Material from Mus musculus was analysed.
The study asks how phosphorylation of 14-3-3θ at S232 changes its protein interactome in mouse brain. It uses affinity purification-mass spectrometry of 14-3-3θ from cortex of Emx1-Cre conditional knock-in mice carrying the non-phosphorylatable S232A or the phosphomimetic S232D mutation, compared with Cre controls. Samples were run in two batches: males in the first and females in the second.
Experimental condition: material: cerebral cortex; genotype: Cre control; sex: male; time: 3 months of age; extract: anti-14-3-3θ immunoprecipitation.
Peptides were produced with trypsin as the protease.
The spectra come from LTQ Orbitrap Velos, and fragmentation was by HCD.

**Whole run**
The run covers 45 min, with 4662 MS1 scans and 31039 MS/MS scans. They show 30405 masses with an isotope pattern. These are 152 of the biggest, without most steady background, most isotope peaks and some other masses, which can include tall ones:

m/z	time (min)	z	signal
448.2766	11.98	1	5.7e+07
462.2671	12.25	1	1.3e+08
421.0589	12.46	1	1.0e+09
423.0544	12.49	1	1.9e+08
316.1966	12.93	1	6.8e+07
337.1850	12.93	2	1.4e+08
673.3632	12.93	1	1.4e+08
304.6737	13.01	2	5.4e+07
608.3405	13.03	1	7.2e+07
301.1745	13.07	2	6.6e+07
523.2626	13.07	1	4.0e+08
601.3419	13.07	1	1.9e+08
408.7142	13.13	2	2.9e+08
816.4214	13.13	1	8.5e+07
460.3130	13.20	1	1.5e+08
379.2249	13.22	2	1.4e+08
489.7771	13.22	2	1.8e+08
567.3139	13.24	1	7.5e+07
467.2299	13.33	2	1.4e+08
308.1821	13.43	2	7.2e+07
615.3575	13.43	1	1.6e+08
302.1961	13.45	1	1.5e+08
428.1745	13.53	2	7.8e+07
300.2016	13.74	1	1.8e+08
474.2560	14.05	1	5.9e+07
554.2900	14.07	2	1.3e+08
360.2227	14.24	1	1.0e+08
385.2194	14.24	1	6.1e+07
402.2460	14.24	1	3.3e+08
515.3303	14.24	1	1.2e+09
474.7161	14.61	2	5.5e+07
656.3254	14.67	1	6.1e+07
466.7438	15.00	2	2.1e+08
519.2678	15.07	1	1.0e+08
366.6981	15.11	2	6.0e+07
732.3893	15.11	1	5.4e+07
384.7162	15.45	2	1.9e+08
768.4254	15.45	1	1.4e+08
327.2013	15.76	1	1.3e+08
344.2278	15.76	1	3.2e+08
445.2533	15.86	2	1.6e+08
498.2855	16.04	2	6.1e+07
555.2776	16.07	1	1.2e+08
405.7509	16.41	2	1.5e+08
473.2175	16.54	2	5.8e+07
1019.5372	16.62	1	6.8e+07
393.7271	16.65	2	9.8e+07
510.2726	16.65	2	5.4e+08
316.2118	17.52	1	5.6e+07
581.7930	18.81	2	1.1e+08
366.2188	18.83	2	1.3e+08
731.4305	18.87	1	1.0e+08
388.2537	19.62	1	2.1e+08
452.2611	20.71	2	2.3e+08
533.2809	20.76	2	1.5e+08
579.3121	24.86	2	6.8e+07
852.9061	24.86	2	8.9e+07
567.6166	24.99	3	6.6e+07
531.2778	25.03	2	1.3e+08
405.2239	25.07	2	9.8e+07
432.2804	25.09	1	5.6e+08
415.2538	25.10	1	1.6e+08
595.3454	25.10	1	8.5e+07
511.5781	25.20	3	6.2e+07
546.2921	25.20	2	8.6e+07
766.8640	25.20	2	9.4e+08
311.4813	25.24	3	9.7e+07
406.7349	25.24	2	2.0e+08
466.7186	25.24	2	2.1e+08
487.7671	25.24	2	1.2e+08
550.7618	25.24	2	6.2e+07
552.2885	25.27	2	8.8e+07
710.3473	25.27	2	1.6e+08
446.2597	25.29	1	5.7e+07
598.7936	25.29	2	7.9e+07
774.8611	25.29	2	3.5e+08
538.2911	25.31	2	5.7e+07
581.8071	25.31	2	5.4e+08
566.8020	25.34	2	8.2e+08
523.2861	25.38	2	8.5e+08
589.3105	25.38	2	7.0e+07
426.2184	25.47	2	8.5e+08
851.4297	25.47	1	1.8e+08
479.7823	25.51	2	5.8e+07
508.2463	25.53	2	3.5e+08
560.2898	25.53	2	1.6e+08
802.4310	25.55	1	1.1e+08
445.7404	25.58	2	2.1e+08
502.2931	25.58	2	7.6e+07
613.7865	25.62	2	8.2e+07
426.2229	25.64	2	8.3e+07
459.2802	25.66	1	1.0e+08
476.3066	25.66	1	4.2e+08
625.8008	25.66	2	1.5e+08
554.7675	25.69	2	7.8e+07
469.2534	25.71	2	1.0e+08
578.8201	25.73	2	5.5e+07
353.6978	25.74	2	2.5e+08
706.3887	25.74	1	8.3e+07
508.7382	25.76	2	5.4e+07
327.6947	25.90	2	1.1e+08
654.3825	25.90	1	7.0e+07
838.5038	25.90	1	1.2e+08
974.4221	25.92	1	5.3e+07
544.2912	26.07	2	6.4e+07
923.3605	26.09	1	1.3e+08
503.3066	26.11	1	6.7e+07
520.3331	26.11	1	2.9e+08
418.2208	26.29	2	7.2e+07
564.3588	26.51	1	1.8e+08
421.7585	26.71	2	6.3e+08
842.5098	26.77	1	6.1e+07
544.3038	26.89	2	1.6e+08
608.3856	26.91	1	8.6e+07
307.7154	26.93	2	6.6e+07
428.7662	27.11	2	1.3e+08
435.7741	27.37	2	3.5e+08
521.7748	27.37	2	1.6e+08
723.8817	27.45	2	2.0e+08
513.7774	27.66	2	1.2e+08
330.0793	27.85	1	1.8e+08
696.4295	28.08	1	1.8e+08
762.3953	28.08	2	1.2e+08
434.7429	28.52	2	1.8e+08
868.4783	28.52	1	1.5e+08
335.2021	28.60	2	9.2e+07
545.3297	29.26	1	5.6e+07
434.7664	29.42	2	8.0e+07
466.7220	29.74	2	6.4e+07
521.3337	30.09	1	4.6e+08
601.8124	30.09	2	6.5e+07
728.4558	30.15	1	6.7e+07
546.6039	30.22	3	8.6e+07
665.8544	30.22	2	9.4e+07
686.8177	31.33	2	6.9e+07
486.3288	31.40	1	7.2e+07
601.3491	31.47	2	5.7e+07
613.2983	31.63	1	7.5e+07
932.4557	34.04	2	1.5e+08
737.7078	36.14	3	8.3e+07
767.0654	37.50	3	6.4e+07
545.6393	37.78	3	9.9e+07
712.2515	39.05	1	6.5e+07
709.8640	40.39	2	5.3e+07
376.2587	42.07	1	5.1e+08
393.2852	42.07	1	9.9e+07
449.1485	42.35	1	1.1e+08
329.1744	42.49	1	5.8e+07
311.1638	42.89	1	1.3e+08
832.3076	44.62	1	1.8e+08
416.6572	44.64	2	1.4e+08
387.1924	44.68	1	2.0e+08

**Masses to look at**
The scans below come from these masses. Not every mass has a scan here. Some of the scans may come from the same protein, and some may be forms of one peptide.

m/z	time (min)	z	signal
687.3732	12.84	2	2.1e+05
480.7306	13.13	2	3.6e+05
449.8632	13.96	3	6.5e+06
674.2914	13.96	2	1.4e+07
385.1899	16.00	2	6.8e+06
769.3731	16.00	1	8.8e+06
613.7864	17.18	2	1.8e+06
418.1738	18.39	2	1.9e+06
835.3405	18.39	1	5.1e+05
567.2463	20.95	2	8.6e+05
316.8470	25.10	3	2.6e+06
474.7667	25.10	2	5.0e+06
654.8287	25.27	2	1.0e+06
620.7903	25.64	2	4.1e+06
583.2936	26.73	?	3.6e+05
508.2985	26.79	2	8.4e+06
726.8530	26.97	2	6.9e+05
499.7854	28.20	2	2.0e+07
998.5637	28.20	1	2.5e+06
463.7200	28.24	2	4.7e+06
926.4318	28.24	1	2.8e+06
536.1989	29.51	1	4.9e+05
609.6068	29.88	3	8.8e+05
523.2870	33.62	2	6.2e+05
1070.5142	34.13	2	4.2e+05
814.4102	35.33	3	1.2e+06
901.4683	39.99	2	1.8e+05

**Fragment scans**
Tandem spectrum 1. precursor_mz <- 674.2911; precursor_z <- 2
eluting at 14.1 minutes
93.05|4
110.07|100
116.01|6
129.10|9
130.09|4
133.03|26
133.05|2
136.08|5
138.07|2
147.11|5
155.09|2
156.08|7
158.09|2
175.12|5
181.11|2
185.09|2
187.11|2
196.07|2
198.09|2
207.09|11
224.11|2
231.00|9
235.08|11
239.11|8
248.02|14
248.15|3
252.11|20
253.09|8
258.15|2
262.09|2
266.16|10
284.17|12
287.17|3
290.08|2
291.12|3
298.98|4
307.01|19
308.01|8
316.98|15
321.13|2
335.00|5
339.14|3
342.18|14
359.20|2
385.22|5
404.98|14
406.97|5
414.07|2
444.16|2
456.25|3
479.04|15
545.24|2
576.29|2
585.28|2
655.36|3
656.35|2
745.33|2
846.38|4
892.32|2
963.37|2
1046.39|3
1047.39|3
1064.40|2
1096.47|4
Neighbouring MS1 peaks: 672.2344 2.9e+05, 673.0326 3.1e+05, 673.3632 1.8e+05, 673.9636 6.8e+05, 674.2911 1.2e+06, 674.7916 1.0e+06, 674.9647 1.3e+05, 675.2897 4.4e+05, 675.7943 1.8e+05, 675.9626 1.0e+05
First choice: HNSYTC[Carbamidomethyl]EATHK
ID confidence: 99%
Protein: IgE L chain kappa (A0A0D5ZY64)
Fragment matches: 110.07 [imm H] | 252.11 [b2] | 284.17 [y2] | 235.08 [b2-NH3] | 266.16 [y2-H2O] | 129.10 [y1-H2O] | 239.11 [internal TH] | 385.22 [y3] | 147.11 [y1] | 136.08 [imm Y] | 130.09 [y1-NH3] | 846.38 [y7] | 1096.47 [y9] | 456.25 [y4] | 339.14 [b3] | 1047.39 [b9-H2O M+1] | 1046.39 [b9-H2O] | 262.09 [internal TC[Carbamidomethyl]] | 745.33 [y6] | 892.32 [b7] | 963.37 [b8] | 290.08 [internal C[Carbamidomethyl]E] | 224.11 [a2] | 321.13 [b3-H2O] | 1064.40 [b9]

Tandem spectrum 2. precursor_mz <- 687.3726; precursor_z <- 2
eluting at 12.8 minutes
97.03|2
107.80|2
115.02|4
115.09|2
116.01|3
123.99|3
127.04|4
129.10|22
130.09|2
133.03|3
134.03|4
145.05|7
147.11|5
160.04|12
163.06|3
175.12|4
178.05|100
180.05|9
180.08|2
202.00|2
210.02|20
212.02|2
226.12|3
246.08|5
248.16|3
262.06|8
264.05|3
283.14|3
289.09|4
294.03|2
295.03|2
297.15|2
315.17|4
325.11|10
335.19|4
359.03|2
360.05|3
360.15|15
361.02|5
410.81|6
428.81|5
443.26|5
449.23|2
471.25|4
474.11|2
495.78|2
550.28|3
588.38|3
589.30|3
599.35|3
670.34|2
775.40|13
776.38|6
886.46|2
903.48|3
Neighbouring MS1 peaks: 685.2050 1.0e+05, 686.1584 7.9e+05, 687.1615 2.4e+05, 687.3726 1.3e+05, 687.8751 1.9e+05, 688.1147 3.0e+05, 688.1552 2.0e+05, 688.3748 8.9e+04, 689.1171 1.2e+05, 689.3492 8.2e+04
First choice: KADGVKPQTNSTK
ID confidence: 90%
Protein: Calcium/calmodulin-dependent protein kinase type II subunit beta (Camk2b, P28652)
Fragment matches: 129.10 [y1-H2O] | 775.40 [y7] | 147.11 [y1] | 443.26 [a5] | 471.25 [b5] | 335.19 [y3] | 315.17 [b3] | 550.28 [y5] | 903.48 [y8] | 599.35 [b6] | 248.16 [y2] | 886.46 [y8-NH3] | 449.23 [y4] | 130.09 [y1-NH3] | 297.15 [b3-H2O]

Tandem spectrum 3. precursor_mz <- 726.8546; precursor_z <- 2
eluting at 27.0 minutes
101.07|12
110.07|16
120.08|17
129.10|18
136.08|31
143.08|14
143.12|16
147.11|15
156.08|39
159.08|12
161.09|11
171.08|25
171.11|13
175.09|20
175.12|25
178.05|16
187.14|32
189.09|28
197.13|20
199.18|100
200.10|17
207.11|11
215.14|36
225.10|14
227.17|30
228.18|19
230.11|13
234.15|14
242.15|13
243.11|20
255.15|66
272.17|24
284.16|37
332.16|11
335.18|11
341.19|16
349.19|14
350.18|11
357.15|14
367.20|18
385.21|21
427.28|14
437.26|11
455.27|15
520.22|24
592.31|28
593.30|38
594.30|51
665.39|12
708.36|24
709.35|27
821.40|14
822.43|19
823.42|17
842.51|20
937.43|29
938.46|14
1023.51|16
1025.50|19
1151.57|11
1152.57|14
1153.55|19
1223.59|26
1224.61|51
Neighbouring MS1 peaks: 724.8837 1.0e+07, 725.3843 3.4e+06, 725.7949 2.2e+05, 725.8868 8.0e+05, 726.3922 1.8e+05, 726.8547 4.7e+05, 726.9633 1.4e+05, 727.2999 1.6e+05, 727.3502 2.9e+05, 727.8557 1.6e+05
First choice: none found

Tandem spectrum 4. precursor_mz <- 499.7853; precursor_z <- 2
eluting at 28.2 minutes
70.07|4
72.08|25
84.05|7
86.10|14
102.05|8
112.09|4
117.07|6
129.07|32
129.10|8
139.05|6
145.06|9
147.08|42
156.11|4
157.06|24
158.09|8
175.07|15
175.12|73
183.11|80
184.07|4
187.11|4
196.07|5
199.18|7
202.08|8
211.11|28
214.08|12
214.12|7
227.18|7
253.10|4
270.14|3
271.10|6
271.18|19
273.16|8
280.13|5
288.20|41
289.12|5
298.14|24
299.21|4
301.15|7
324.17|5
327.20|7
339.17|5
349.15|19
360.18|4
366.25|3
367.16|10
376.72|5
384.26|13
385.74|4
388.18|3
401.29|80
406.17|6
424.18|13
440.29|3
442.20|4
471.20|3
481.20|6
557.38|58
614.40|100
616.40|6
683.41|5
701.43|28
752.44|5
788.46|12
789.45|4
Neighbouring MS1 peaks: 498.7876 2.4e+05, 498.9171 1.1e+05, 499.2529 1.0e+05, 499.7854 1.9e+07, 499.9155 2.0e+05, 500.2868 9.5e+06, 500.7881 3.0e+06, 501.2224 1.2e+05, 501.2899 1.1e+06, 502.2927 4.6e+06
First choice: [Gln->pyro-Glu]-QVSSGGVLLR
ID confidence: 99%
Protein: Complement C1q subcomponent subunit C (C1qc, Q02105)
Fragment matches: 614.40 [y6] | 401.29 [y3] | 183.11 [a2] | 175.12 [y1] | 557.38 [y5] | 147.08 [internal SS-CO] | 288.20 [y2] | 701.43 [y7] | 211.11 [b2] | 72.08 [imm V] | 298.14 [b3] | 157.06 [internal SS-H2O] | 271.18 [y2-NH3] | 175.07 [internal SS] | 86.10 [imm L/I] | 424.18 [b5-H2O] | 384.26 [y3-NH3] | 788.46 [y8] | 367.16 [b4-H2O] | 145.06 [internal SG] | 202.08 [internal SGG] | 158.09 [y1-NH3] | 227.18 [internal LL] | 199.18 [internal LL-CO] | 327.20 [internal GGVL] | 301.15 [internal SGGV] | 84.05 [a1] | 117.07 [internal SG-CO] | 481.20 [b6-H2O] | 280.13 [b3-H2O] | 187.11 [internal VS] | 112.09 [imm R-NH3] | 184.07 [internal SGG-H2O] | 442.20 [b5]

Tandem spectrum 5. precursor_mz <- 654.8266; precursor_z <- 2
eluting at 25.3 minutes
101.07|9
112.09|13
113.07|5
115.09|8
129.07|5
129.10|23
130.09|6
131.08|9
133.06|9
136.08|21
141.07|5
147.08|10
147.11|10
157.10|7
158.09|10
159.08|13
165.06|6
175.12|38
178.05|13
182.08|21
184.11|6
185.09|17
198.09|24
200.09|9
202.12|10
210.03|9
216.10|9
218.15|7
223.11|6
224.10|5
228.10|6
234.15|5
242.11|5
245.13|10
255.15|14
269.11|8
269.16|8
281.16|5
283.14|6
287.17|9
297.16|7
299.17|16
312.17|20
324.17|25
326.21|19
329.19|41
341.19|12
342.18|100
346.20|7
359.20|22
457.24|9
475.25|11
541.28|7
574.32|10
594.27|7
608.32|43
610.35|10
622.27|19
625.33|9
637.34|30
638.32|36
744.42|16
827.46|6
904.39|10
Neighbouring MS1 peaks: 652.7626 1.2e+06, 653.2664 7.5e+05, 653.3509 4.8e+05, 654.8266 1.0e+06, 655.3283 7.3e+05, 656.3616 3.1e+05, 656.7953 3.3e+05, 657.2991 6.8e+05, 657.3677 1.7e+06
First choice: ASGTTM[Oxidation]GLVEQAK
ID confidence: 90%
Protein: Calcium/calmodulin-dependent protein kinase type II subunit beta (Camk2b, P28652)
Fragment matches: 198.09 [b3-H2O] | 129.10 [y1-H2O] | 744.42 [y7] | 159.08 [b2] | 475.25 [y4] | 574.32 [y5] | 147.11 [y1] | 216.10 [b3] | 101.07 [imm Q] | 457.24 [y4-H2O] | 131.08 [a2] | 346.20 [y3] | 218.15 [y2] | 130.09 [y1-NH3] | 827.46 [y8-CH4SO] | 141.07 [b2-H2O]

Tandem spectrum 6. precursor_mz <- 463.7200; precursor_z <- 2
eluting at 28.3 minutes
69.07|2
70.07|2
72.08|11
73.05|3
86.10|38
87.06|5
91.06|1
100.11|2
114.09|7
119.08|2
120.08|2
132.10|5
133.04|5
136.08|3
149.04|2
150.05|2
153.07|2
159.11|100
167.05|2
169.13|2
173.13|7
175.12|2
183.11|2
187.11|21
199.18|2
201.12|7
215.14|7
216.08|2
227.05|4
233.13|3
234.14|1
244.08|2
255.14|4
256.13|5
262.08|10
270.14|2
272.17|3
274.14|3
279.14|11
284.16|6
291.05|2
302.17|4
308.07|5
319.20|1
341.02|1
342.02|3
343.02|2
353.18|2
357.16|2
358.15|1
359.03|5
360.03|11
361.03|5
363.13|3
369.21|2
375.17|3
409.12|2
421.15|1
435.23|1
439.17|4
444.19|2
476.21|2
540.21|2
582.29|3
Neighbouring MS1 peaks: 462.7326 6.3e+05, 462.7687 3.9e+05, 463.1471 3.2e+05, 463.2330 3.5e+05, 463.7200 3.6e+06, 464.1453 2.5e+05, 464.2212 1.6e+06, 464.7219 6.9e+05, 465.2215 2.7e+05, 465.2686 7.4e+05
First choice: SVSLTC[Carbamidomethyl]M[Oxidation]I
ID confidence: 99%
Fragment matches: 159.11 [a2] | 86.10 [imm L/I] | 187.11 [b2] | 279.14 [y2] | 72.08 [imm V] | 262.08 [internal TC[Carbamidomethyl]] | 215.14 [y2-CH4SO] | 114.09 [y1-H2O] | 201.12 [internal SL] | 173.13 [internal SL-CO] | 284.16 [internal SLT-H2O] | 132.10 [y1] | 133.04 [imm C(cam)] | 256.13 [b3-H2O] | 308.07 [internal C[Carbamidomethyl]M[Oxidation]] | 439.17 [y3] | 302.17 [internal SLT] | 274.14 [b3] | 375.17 [y3-CH4SO] | 476.21 [y4-CH4SO] | 244.08 [internal TC[Carbamidomethyl]-H2O] | 409.12 [internal TC[Carbamidomethyl]M[Oxidation]] | 183.11 [internal SL-H2O] | 369.21 [b4-H2O] | 540.21 [y4]

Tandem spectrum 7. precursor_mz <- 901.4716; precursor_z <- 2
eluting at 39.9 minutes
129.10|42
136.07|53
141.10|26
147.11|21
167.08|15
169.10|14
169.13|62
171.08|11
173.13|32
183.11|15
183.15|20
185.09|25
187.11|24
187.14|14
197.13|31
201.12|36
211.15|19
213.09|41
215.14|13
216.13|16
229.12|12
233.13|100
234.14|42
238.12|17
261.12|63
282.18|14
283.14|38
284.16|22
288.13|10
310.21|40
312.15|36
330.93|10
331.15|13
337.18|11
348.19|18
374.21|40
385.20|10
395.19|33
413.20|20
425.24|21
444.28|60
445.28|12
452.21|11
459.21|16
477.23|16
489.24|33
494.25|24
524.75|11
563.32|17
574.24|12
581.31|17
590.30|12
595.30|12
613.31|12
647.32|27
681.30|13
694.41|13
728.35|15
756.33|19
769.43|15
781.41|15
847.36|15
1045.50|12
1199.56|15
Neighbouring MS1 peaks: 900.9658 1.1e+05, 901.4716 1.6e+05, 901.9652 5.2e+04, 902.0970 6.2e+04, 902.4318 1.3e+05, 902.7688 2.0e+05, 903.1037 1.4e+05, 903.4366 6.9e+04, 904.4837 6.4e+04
First choice: M[Oxidation]LLDIFDENLHPLSK with an M+1 precursor
ID confidence: 90%
Protein: Cyclin-Y (Ccny, Q8BGU5)
Fragment matches: 233.13 [a2] | 261.12 [b2] | 444.28 [y4] | 234.14 [y2] | 129.10 [y1-H2O] | 374.21 [b3] | 310.21 [b3-CH4SO] | 489.24 [b4] | 197.13 [b2-CH4SO] | 425.24 [b4-CH4SO] | 147.11 [y1] | 563.32 [y5-H2O] | 216.13 [y2-H2O] | 694.41 [y6]

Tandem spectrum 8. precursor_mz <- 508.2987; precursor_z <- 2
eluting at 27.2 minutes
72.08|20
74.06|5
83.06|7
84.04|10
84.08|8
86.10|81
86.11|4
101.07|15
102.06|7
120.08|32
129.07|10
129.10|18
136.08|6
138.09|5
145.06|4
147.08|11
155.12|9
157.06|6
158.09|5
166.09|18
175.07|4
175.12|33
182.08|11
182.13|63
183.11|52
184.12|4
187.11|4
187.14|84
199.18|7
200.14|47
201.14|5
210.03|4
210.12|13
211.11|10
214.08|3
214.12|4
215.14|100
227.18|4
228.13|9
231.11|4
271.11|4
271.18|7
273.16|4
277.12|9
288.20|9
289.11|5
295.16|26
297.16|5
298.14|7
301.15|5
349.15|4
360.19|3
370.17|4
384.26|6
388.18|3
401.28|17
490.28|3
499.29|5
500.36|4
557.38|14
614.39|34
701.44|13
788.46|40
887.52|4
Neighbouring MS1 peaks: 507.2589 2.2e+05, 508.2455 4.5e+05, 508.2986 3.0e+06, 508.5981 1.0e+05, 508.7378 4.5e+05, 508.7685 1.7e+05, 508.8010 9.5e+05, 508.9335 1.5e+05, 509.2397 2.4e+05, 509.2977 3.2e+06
Compared with scan 4, the neutral mass is about 17.03 Da heavier. Shared peaks include scan 4's y1, y2, y3, y5, y6, y7 and y8. Moved by the same mass: scan 4's b2 to 228.13.
First choice: QVSSGGVLLR
ID confidence: 99%
Protein: Complement C1q subcomponent subunit C (C1qc, Q02105)
Fragment matches: 86.10 [imm L/I] | 200.14 [a2] | 788.46 [y8] | 614.39 [y6] | 175.12 [y1] | 72.08 [imm V] | 401.28 [y3] | 101.07 [a1] | 557.38 [y5] | 701.44 [y7] | 210.12 [b2-H2O] | 147.08 [internal SS-CO] | 84.04 [imm Q-NH3] | 211.11 [b2-NH3] | 288.20 [y2] | 228.13 [b2] | 271.18 [y2-NH3] | 199.18 [internal LL-CO] | 298.14 [b3-NH3] | 157.06 [internal SS-H2O] | 384.26 [y3-NH3] | 499.29 [precursor-H2O++] | 297.16 [b3-H2O] | 301.15 [internal SGGV] | 158.09 [y1-NH3] | 289.11 [internal SSGG] | 227.18 [internal LL] | 175.07 [internal SS] | 887.52 [y9] | 500.36 [y4] | 145.06 [internal SG]

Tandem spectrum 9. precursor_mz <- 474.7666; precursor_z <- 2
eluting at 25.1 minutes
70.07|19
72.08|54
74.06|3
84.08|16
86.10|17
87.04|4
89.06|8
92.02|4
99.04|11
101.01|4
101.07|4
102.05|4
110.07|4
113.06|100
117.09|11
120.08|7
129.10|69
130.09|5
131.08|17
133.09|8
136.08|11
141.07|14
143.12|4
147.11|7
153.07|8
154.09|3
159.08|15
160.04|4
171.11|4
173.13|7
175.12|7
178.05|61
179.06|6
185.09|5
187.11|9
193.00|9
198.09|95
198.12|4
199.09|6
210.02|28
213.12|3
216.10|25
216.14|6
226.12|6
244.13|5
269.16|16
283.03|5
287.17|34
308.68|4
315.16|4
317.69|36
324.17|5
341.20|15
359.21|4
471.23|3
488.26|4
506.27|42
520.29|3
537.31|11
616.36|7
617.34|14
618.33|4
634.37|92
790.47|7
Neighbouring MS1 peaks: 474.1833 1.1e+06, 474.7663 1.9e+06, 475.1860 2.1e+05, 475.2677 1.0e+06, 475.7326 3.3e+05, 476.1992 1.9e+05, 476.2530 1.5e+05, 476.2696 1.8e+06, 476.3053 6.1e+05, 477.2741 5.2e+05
First choice: ASGVPSRFK
ID confidence: 98%
Fragment matches: 198.09 [b3-H2O] | 634.37 [y5] | 129.10 [y1-H2O] | 72.08 [imm V] | 317.69 [y5++] | 287.17 [a4] | 216.10 [b3] | 70.07 [imm P] | 131.08 [a2] | 269.16 [y4++] | 84.08 [imm K-NH3] | 159.08 [b2] | 341.20 [internal PSR] | 141.07 [b2-H2O] | 617.34 [y5-NH3] | 537.31 [y4] | 120.08 [imm F] | 147.11 [y1] | 616.36 [y5-H2O] | 226.12 [internal SGV-H2O] | 185.09 [internal PS] | 130.09 [y1-NH3] | 244.13 [internal SGV] | 488.26 [internal PSRF] | 308.68 [y5-H2O++] | 315.16 [b4] | 520.29 [y4-NH3]

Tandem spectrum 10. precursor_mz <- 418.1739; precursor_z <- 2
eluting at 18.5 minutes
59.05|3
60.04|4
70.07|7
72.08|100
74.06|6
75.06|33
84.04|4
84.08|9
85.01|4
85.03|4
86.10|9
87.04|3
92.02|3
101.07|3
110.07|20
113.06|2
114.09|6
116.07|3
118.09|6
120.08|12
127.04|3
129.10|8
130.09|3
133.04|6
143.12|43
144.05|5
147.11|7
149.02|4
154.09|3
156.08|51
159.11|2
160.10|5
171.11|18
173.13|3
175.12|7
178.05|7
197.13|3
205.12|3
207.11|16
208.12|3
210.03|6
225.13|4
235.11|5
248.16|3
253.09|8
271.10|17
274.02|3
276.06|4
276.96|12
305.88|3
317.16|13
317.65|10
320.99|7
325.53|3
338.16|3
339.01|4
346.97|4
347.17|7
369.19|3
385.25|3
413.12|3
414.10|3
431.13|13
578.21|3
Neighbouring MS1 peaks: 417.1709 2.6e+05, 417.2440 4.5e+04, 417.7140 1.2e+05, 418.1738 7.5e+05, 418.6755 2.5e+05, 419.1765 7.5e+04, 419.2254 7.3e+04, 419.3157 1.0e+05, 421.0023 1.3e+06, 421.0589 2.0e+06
First choice: VASFC[Carbamidomethyl]DH
ID confidence: 95%
Protein: Complement C1q subcomponent subunit C (C1qc, Q02105)
Fragment matches: 72.08 [imm V] | 156.08 [y1] | 143.12 [a2] | 110.07 [imm H] | 171.11 [b2] | 271.10 [y2] | 207.11 [internal SF-CO] | 431.13 [y3] | 120.08 [imm F] | 253.09 [y2-H2O] | 133.04 [imm C(cam)] | 235.11 [internal SF] | 276.06 [internal C[Carbamidomethyl]D] | 60.04 [imm S] | 413.12 [y3-H2O] | 578.21 [y4]

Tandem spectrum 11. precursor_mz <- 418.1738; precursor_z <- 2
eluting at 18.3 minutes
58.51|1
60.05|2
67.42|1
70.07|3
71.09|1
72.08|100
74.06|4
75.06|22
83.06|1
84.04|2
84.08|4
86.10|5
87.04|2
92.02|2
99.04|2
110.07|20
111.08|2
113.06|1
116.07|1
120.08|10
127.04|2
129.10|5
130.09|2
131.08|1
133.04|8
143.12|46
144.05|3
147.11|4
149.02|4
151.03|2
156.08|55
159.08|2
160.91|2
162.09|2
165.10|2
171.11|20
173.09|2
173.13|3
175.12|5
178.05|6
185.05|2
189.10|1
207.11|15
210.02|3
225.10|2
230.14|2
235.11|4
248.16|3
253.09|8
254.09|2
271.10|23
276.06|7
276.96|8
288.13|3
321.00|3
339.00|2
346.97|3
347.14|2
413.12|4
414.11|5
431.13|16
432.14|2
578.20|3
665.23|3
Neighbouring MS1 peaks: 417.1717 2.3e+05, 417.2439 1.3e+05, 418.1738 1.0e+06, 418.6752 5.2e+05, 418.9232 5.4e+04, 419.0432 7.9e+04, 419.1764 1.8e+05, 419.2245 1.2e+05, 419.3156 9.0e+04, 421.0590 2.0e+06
Same precursor as scan 10 and at about the same time. Shared peaks include that scan's b2, y1, y2, y3 and y4.
First choice: VASFC[Carbamidomethyl]DH
ID confidence: 95%
Protein: Complement C1q subcomponent subunit C (C1qc, Q02105)
Fragment matches: 72.08 [imm V] | 156.08 [y1] | 143.12 [a2] | 271.10 [y2] | 171.11 [b2] | 110.07 [imm H] | 431.13 [y3] | 207.11 [internal SF-CO] | 120.08 [imm F] | 133.04 [imm C(cam)] | 253.09 [y2-H2O] | 276.06 [internal C[Carbamidomethyl]D] | 235.11 [internal SF] | 413.12 [y3-H2O] | 578.20 [y4] | 665.23 [y5] | 60.05 [imm S] | 159.08 [internal AS] | 131.08 [internal AS-CO]

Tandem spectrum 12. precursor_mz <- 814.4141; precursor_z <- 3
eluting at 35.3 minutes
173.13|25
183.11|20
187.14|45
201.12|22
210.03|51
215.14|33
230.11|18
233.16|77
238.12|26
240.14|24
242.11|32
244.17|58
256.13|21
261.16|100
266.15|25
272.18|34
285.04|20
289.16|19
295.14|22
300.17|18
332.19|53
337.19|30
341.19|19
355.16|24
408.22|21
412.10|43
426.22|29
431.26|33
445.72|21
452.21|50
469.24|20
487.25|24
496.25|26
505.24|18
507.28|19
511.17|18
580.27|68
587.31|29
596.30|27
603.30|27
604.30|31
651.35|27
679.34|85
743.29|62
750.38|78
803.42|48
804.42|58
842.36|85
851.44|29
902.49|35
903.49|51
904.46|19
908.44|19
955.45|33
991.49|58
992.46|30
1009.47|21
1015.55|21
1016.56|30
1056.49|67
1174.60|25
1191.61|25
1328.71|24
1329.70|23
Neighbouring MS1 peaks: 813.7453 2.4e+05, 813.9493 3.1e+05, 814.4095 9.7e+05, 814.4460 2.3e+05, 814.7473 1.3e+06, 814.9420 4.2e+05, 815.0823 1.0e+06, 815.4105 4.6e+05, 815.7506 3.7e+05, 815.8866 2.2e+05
First choice: SILEGSDEYLVC[Carbamidomethyl]KIHYGGKNR with an M+3 precursor
ID confidence: 35%
Could also be: something else - 65%
Protein: Immunoglobulin heavy constant mu (Ighm, P01872), if the peptide is right
Fragment matches: 804.42 [b14++] | 587.31 [b6] | 266.15 [y5++] | 173.13 [a2] | 201.12 [b2] | 183.11 [b2-H2O] | 289.16 [y2]

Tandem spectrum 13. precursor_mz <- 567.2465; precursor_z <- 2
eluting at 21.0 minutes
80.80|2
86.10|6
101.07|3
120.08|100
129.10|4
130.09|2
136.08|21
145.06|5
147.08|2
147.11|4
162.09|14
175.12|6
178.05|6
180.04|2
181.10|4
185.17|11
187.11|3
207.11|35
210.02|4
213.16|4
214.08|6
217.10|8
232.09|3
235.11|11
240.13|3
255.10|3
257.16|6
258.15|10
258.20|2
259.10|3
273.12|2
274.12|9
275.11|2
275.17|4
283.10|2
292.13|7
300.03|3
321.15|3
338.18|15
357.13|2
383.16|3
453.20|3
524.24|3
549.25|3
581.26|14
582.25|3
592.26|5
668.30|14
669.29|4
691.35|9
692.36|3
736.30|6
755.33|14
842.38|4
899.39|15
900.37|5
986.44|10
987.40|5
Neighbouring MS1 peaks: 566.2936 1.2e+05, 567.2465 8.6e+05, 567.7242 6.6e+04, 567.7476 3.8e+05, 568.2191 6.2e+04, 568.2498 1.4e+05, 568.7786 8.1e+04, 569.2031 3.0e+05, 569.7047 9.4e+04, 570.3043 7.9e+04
First choice: FSGSSSGADRY
ID confidence: 99%
Protein: Immunoglobulin lambda variable 3 (Iglv3, A0A0B4J1K5)
Fragment matches: 120.08 [imm F] | 207.11 [a2] | 136.08 [imm Y] | 899.39 [y9] | 338.18 [y2] | 755.33 [y7] | 581.26 [y5] | 668.30 [y6] | 235.11 [b2] | 986.44 [y10] | 274.12 [b3-H2O] | 217.10 [b2-H2O] | 292.13 [b3] | 214.08 [internal SGS-H2O] | 145.06 [internal SG] | 842.38 [y8] | 232.09 [internal SGS] | 453.20 [y3] | 524.24 [y4] | 321.15 [y2-NH3]

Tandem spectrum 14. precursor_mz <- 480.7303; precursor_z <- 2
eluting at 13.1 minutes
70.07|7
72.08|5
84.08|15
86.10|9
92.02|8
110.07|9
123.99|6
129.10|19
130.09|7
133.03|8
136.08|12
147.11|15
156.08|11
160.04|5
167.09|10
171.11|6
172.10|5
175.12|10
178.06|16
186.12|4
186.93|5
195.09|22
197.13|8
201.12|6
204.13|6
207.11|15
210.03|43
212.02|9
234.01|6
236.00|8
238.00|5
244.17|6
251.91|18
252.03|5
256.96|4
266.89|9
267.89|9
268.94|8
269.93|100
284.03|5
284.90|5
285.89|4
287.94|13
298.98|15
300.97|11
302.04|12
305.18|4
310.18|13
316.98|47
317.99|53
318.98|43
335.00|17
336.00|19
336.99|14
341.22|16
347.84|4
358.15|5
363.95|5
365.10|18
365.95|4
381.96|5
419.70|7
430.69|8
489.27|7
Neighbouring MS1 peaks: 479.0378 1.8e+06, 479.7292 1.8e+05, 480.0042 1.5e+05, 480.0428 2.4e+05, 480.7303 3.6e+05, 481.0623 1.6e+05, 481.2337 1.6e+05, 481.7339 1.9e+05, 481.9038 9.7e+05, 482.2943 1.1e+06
First choice: GHYNPSTGK
ID confidence: 75%
Could also be: something else - 25%
Protein: Complement C1q subcomponent subunit C (C1qc, Q02105), if the peptide is right
Fragment matches: 195.09 [b2] | 129.10 [y1-H2O] | 147.11 [y1] | 84.08 [imm K-NH3] | 136.08 [imm Y] | 167.09 [a2] | 110.07 [imm H] | 70.07 [imm P] | 489.27 [y5] | 130.09 [y1-NH3] | 204.13 [y2] | 358.15 [b3] | 186.12 [y2-H2O] | 305.18 [y3]

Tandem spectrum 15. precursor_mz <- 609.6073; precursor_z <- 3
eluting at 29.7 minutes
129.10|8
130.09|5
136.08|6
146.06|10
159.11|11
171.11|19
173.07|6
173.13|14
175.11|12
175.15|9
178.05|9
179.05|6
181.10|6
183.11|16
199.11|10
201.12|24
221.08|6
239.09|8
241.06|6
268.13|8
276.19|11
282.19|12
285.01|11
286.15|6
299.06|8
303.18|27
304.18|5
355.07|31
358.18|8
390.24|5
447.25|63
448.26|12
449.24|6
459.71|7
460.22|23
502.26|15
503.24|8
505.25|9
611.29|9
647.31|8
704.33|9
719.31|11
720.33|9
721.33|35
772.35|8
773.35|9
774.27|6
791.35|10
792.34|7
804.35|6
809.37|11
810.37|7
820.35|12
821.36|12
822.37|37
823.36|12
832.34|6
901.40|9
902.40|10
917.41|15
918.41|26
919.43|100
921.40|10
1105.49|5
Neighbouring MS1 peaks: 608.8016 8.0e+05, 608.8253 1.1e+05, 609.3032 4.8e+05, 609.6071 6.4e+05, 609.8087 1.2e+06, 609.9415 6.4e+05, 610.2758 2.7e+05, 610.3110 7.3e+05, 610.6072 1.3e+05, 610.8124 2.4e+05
First choice: unidentified

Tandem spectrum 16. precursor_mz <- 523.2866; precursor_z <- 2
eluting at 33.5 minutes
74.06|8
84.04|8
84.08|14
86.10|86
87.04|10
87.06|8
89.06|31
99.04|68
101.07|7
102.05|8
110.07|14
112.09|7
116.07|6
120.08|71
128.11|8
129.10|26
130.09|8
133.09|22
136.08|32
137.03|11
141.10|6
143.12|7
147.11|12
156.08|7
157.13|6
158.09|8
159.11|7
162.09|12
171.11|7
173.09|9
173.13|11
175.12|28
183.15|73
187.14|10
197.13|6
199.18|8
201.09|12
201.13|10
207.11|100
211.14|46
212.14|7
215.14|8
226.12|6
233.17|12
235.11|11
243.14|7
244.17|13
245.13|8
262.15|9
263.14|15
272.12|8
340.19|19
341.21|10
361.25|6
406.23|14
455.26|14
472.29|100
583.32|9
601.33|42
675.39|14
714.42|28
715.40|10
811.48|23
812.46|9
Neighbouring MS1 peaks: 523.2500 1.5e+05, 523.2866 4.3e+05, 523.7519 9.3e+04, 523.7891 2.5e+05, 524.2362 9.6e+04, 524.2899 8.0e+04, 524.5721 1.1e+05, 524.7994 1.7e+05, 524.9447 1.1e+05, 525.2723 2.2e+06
First choice: SFPLEPLSR
ID confidence: 99%
Protein: Cyclin-Y (Ccny, Q8BGU5)
Fragment matches: 207.11 [a2] | 472.29 [y4] | 86.10 [imm L/I] | 183.15 [internal PL-CO] | 120.08 [imm F] | 211.14 [internal PL] | 601.33 [y5] | 175.12 [y1] | 714.42 [y6] | 811.48 [y7] | 340.19 [internal PLE] | 406.23 [y7++] | 455.26 [y4-NH3] | 235.11 [b2] | 262.15 [y2] | 583.32 [y5-H2O] | 215.14 [internal LE-CO] | 84.04 [imm E-H2O] | 102.05 [imm E] | 245.13 [y2-NH3] | 158.09 [y1-NH3] | 112.09 [imm R-NH3] | 243.14 [internal LE]

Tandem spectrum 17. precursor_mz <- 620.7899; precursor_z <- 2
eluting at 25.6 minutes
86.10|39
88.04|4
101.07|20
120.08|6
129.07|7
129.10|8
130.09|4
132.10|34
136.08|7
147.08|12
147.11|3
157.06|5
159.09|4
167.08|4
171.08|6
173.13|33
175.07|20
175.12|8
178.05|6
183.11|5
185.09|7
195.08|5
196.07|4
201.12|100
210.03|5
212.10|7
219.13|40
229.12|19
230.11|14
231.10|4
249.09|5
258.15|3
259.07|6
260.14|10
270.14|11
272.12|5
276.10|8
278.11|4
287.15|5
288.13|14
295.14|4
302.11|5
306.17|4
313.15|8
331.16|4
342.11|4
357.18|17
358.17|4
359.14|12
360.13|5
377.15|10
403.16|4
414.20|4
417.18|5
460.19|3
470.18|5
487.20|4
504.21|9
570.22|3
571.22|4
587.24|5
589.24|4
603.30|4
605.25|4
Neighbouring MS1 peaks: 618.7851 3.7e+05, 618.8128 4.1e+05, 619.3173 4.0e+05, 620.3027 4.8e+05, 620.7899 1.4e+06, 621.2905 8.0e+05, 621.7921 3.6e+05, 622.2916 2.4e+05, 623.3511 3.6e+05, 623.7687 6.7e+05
First choice: DIQM[Oxidation]TQTTSSL
ID confidence: 99%
Protein: a variant or close relative of IgE L chain kappa (A0A0D5ZY64)
Fragment matches: 201.12 [a2] | 219.13 [y2] | 86.10 [imm L/I] | 132.10 [y1] | 101.07 [imm Q] | 175.07 [internal SS] | 229.12 [b2] | 357.18 [b3] | 230.11 [internal TQ] | 147.08 [internal SS-CO] | 359.14 [internal QM[Oxidation]T-H2O] | 377.15 [internal QM[Oxidation]T] | 504.21 [b4] | 313.15 [internal TQT-H2O] | 276.10 [internal QM[Oxidation]] | 212.10 [internal TQ-H2O] | 249.09 [internal M[Oxidation]T] | 157.06 [internal SS-H2O] | 88.04 [a1] | 331.16 [internal TQT] | 306.17 [y3]

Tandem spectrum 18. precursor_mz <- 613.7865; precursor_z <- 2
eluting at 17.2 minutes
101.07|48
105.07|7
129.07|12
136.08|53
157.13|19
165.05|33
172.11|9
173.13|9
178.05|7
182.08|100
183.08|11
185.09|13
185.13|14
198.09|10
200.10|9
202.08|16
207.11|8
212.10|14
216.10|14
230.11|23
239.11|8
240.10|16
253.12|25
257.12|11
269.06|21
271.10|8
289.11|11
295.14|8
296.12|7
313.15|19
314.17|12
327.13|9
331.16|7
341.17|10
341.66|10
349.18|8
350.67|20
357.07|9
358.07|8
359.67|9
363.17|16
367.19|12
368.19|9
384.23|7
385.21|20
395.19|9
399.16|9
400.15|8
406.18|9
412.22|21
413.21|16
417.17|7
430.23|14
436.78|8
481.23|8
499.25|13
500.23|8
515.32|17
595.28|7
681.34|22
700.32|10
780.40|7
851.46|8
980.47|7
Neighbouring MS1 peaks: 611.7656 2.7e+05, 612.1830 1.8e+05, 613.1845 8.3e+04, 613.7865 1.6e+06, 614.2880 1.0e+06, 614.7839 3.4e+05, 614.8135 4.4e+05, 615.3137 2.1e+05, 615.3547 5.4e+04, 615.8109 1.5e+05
First choice: QTTVSNSQQAY
ID confidence: 99%
Protein: 14-3-3 protein beta/alpha (Ywhab, Q9CQV8)
Fragment matches: 182.08 [y1] | 136.08 [imm Y] | 101.07 [a1] | 253.12 [y2] | 230.11 [b2] | 412.22 [b4-H2O] | 313.15 [b3-H2O] | 363.17 [y3-H2O] | 413.21 [b4-NH3] | 212.10 [b2-H2O] | 430.23 [b4] | 499.25 [b5-H2O] | 289.11 [internal SNS] | 700.32 [b7-H2O] | 271.10 [internal SNS-H2O] | 331.16 [b3] | 417.17 [internal SNSQ]

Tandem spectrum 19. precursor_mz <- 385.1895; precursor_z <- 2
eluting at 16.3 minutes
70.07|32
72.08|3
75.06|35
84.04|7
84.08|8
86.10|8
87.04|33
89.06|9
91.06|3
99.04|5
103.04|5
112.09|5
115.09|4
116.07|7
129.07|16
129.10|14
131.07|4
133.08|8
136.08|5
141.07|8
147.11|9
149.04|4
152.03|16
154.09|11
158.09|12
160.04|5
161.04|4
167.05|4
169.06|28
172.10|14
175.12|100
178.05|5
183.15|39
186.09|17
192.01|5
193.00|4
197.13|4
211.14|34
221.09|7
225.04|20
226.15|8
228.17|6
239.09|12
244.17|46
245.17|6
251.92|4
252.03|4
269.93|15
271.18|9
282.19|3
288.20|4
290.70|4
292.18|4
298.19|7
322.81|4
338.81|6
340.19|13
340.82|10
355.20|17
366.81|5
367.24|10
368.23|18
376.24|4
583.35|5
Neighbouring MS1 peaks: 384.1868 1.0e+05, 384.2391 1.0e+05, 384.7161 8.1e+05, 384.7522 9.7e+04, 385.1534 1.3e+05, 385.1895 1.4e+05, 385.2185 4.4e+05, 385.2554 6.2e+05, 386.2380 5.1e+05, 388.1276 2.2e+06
First choice: [Gln->pyro-Glu]-QGDLEPK
ID confidence: 90%
Protein: Transmembrane protein 243, mitochondrial (Tmem243, B2RVB9)
Fragment matches: 244.17 [y2] | 70.07 [imm P] | 169.06 [b2] | 355.20 [y3-H2O] | 152.03 [b2-NH3] | 129.10 [y1-H2O] | 340.19 [internal LEP] | 147.11 [y1] | 141.07 [a2] | 84.08 [imm K-NH3] | 226.15 [y2-H2O] | 86.10 [imm L/I] | 84.04 [a1]

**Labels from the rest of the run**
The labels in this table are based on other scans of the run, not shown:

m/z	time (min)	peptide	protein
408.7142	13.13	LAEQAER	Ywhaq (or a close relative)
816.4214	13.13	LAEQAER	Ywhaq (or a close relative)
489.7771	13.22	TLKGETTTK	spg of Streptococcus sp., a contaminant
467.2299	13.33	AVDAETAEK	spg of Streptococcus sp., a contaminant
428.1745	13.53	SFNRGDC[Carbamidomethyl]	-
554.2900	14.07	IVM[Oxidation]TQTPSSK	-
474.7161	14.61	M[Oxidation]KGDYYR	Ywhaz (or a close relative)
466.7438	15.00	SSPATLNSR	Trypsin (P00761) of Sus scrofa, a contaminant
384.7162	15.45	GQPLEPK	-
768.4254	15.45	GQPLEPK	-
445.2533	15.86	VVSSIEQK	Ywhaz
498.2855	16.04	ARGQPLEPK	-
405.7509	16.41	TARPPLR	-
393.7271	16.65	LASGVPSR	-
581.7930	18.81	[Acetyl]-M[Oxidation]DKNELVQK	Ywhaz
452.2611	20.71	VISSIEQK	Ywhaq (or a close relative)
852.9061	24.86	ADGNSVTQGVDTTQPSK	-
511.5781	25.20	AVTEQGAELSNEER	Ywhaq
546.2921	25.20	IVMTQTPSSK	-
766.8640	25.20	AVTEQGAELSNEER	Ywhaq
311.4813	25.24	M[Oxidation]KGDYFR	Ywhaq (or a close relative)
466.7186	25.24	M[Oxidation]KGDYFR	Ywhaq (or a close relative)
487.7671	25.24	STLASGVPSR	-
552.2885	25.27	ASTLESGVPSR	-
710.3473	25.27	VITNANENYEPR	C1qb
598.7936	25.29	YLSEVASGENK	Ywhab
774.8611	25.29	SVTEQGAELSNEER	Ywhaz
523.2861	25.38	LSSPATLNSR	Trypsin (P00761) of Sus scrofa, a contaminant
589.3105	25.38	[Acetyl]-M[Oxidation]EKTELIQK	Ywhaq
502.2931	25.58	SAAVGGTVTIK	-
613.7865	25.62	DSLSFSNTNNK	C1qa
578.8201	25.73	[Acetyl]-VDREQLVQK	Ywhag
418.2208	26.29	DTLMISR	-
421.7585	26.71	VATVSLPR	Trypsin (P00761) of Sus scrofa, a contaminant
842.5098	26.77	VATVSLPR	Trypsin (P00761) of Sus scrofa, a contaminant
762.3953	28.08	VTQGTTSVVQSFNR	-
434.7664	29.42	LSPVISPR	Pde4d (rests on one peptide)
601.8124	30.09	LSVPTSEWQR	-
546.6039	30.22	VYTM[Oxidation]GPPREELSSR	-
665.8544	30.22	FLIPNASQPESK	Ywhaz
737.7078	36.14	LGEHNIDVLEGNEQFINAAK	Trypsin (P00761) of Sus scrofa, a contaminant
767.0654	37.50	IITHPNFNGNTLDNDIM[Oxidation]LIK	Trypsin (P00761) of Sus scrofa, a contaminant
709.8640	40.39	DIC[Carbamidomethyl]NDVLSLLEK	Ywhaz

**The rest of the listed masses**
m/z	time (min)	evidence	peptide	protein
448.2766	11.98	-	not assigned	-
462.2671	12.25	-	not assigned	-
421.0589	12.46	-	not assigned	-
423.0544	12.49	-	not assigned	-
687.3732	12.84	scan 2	KADGVKPQTNSTK	Camk2b
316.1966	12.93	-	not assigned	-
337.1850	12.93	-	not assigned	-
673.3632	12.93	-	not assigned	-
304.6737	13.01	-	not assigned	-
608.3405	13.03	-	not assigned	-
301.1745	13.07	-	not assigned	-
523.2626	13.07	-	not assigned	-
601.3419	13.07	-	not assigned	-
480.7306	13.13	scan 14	GHYNPSTGK (uncertain)	C1qc, if the peptide is right
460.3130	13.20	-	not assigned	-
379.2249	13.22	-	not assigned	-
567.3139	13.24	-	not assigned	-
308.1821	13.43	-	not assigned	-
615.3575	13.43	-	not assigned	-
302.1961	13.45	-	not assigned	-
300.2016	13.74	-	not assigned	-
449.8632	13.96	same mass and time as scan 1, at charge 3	HNSYTC[Carbamidomethyl]EATHK	IgE L chain kappa (A0A0D5ZY64)
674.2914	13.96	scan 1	HNSYTC[Carbamidomethyl]EATHK	IgE L chain kappa (A0A0D5ZY64)
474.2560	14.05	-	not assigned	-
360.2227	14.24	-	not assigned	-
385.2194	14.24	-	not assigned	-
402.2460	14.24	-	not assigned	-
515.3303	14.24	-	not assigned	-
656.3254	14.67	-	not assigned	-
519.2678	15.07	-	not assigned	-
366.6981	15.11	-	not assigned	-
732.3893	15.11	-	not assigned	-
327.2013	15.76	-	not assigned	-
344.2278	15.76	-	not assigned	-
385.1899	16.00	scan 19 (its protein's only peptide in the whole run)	[Gln->pyro-Glu]-QGDLEPK	Tmem243 (rests on one peptide)
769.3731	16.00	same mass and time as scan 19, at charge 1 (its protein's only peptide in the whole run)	[Gln->pyro-Glu]-QGDLEPK	Tmem243 (rests on one peptide)
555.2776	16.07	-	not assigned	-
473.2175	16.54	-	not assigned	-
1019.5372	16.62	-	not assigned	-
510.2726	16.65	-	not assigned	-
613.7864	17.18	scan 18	QTTVSNSQQAY	Ywhab
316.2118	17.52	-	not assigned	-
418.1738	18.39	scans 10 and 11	VASFC[Carbamidomethyl]DH	C1qc
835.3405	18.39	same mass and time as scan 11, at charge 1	VASFC[Carbamidomethyl]DH	C1qc
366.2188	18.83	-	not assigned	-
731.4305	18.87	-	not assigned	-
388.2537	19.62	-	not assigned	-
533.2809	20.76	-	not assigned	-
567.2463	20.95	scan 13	FSGSSSGADRY	Iglv3
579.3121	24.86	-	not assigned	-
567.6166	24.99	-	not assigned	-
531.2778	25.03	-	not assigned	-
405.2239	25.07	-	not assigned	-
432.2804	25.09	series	probably a PEG-type polymer or detergent, one of a series with steps of C2H4O	-
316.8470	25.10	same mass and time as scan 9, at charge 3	ASGVPSRFK	-
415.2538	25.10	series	probably a PEG-type polymer or detergent, one of a series with steps of C2H4O	-
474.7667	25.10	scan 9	ASGVPSRFK	-
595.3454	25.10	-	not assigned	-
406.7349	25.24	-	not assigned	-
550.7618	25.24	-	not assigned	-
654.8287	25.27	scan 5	ASGTTM[Oxidation]GLVEQAK	Camk2b
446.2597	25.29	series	probably a PEG-type polymer or detergent, one of a series with steps of C2H4O	-
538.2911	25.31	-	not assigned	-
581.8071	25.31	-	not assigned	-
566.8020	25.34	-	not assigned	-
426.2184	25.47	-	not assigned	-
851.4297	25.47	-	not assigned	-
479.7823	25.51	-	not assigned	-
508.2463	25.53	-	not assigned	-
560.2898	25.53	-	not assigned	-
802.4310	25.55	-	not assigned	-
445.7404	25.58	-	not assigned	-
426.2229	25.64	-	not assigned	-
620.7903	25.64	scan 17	DIQM[Oxidation]TQTTSSL	a variant or close relative of IgE L chain kappa (A0A0D5ZY64)
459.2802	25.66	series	probably a PEG-type polymer or detergent, one of a series with steps of C2H4O	-
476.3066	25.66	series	probably a PEG-type polymer or detergent, one of a series with steps of C2H4O	-
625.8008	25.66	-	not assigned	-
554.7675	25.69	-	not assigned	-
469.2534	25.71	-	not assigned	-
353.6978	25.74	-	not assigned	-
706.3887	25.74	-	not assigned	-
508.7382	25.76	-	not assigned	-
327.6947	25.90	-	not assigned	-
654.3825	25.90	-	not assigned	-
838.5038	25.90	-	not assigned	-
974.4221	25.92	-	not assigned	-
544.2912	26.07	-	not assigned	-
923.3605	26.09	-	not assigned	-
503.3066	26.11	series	probably a PEG-type polymer or detergent, one of a series with steps of C2H4O	-
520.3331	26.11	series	probably a PEG-type polymer or detergent, one of a series with steps of C2H4O	-
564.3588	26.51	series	probably a PEG-type polymer or detergent, one of a series with steps of C2H4O	-
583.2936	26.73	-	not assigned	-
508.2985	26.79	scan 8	QVSSGGVLLR	C1qc
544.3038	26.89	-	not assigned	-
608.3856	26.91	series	probably a PEG-type polymer or detergent, one of a series with steps of C2H4O	-
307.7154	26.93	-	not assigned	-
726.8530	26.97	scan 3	not assigned	-
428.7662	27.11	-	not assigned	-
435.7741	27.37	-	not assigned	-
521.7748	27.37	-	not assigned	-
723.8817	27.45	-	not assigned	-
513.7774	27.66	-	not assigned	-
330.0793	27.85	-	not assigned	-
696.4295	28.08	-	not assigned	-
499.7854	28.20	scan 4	[Gln->pyro-Glu]-QVSSGGVLLR	C1qc
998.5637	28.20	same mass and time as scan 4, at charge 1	[Gln->pyro-Glu]-QVSSGGVLLR	C1qc
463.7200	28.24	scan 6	SVSLTC[Carbamidomethyl]M[Oxidation]I	-
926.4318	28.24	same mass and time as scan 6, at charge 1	SVSLTC[Carbamidomethyl]M[Oxidation]I	-
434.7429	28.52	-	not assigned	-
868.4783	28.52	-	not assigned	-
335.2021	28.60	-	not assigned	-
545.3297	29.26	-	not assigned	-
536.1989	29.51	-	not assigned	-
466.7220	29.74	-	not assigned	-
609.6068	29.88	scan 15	not assigned	-
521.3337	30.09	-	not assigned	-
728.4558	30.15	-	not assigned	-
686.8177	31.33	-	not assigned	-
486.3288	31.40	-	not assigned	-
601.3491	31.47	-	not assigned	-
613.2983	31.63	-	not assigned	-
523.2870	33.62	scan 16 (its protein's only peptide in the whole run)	SFPLEPLSR	Ccny (rests on one peptide)
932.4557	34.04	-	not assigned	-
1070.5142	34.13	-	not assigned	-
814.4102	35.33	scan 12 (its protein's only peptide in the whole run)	SILEGSDEYLVC[Carbamidomethyl]KIHYGGKNR with an M+3 precursor (only a guess)	Ighm, if the peptide is right (rests on one peptide)
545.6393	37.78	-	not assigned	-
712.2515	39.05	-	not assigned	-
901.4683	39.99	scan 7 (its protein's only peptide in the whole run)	M[Oxidation]LLDIFDENLHPLSK with an M+1 precursor	Ccny (rests on one peptide)
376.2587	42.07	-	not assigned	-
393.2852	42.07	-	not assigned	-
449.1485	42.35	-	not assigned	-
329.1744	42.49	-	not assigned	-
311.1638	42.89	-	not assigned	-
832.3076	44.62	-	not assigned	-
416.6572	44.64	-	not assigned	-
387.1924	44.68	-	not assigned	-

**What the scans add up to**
- Scans 1 and 17: 2 peptides of IgE L chain kappa (A0A0D5ZY64) or of its close relatives.
- Scans 2 and 5: 2 peptides of Calcium/calmodulin-dependent protein kinase type II subunit beta (Camk2b, P28652). These scans cover residues 330-342 and 348-360 of its 542 residues.
- Scans 4, 8, 10 and 11: 2 peptides of Complement C1q subcomponent subunit C (C1qc, Q02105). These scans cover residues 190-196 and 202-211 of its 246 residues. Scan 14 may belong here too.
- Scans 7 and 16: 2 peptides of Cyclin-Y (Ccny, Q8BGU5). These scans cover residues 140-154 and 288-296 of its 341 residues.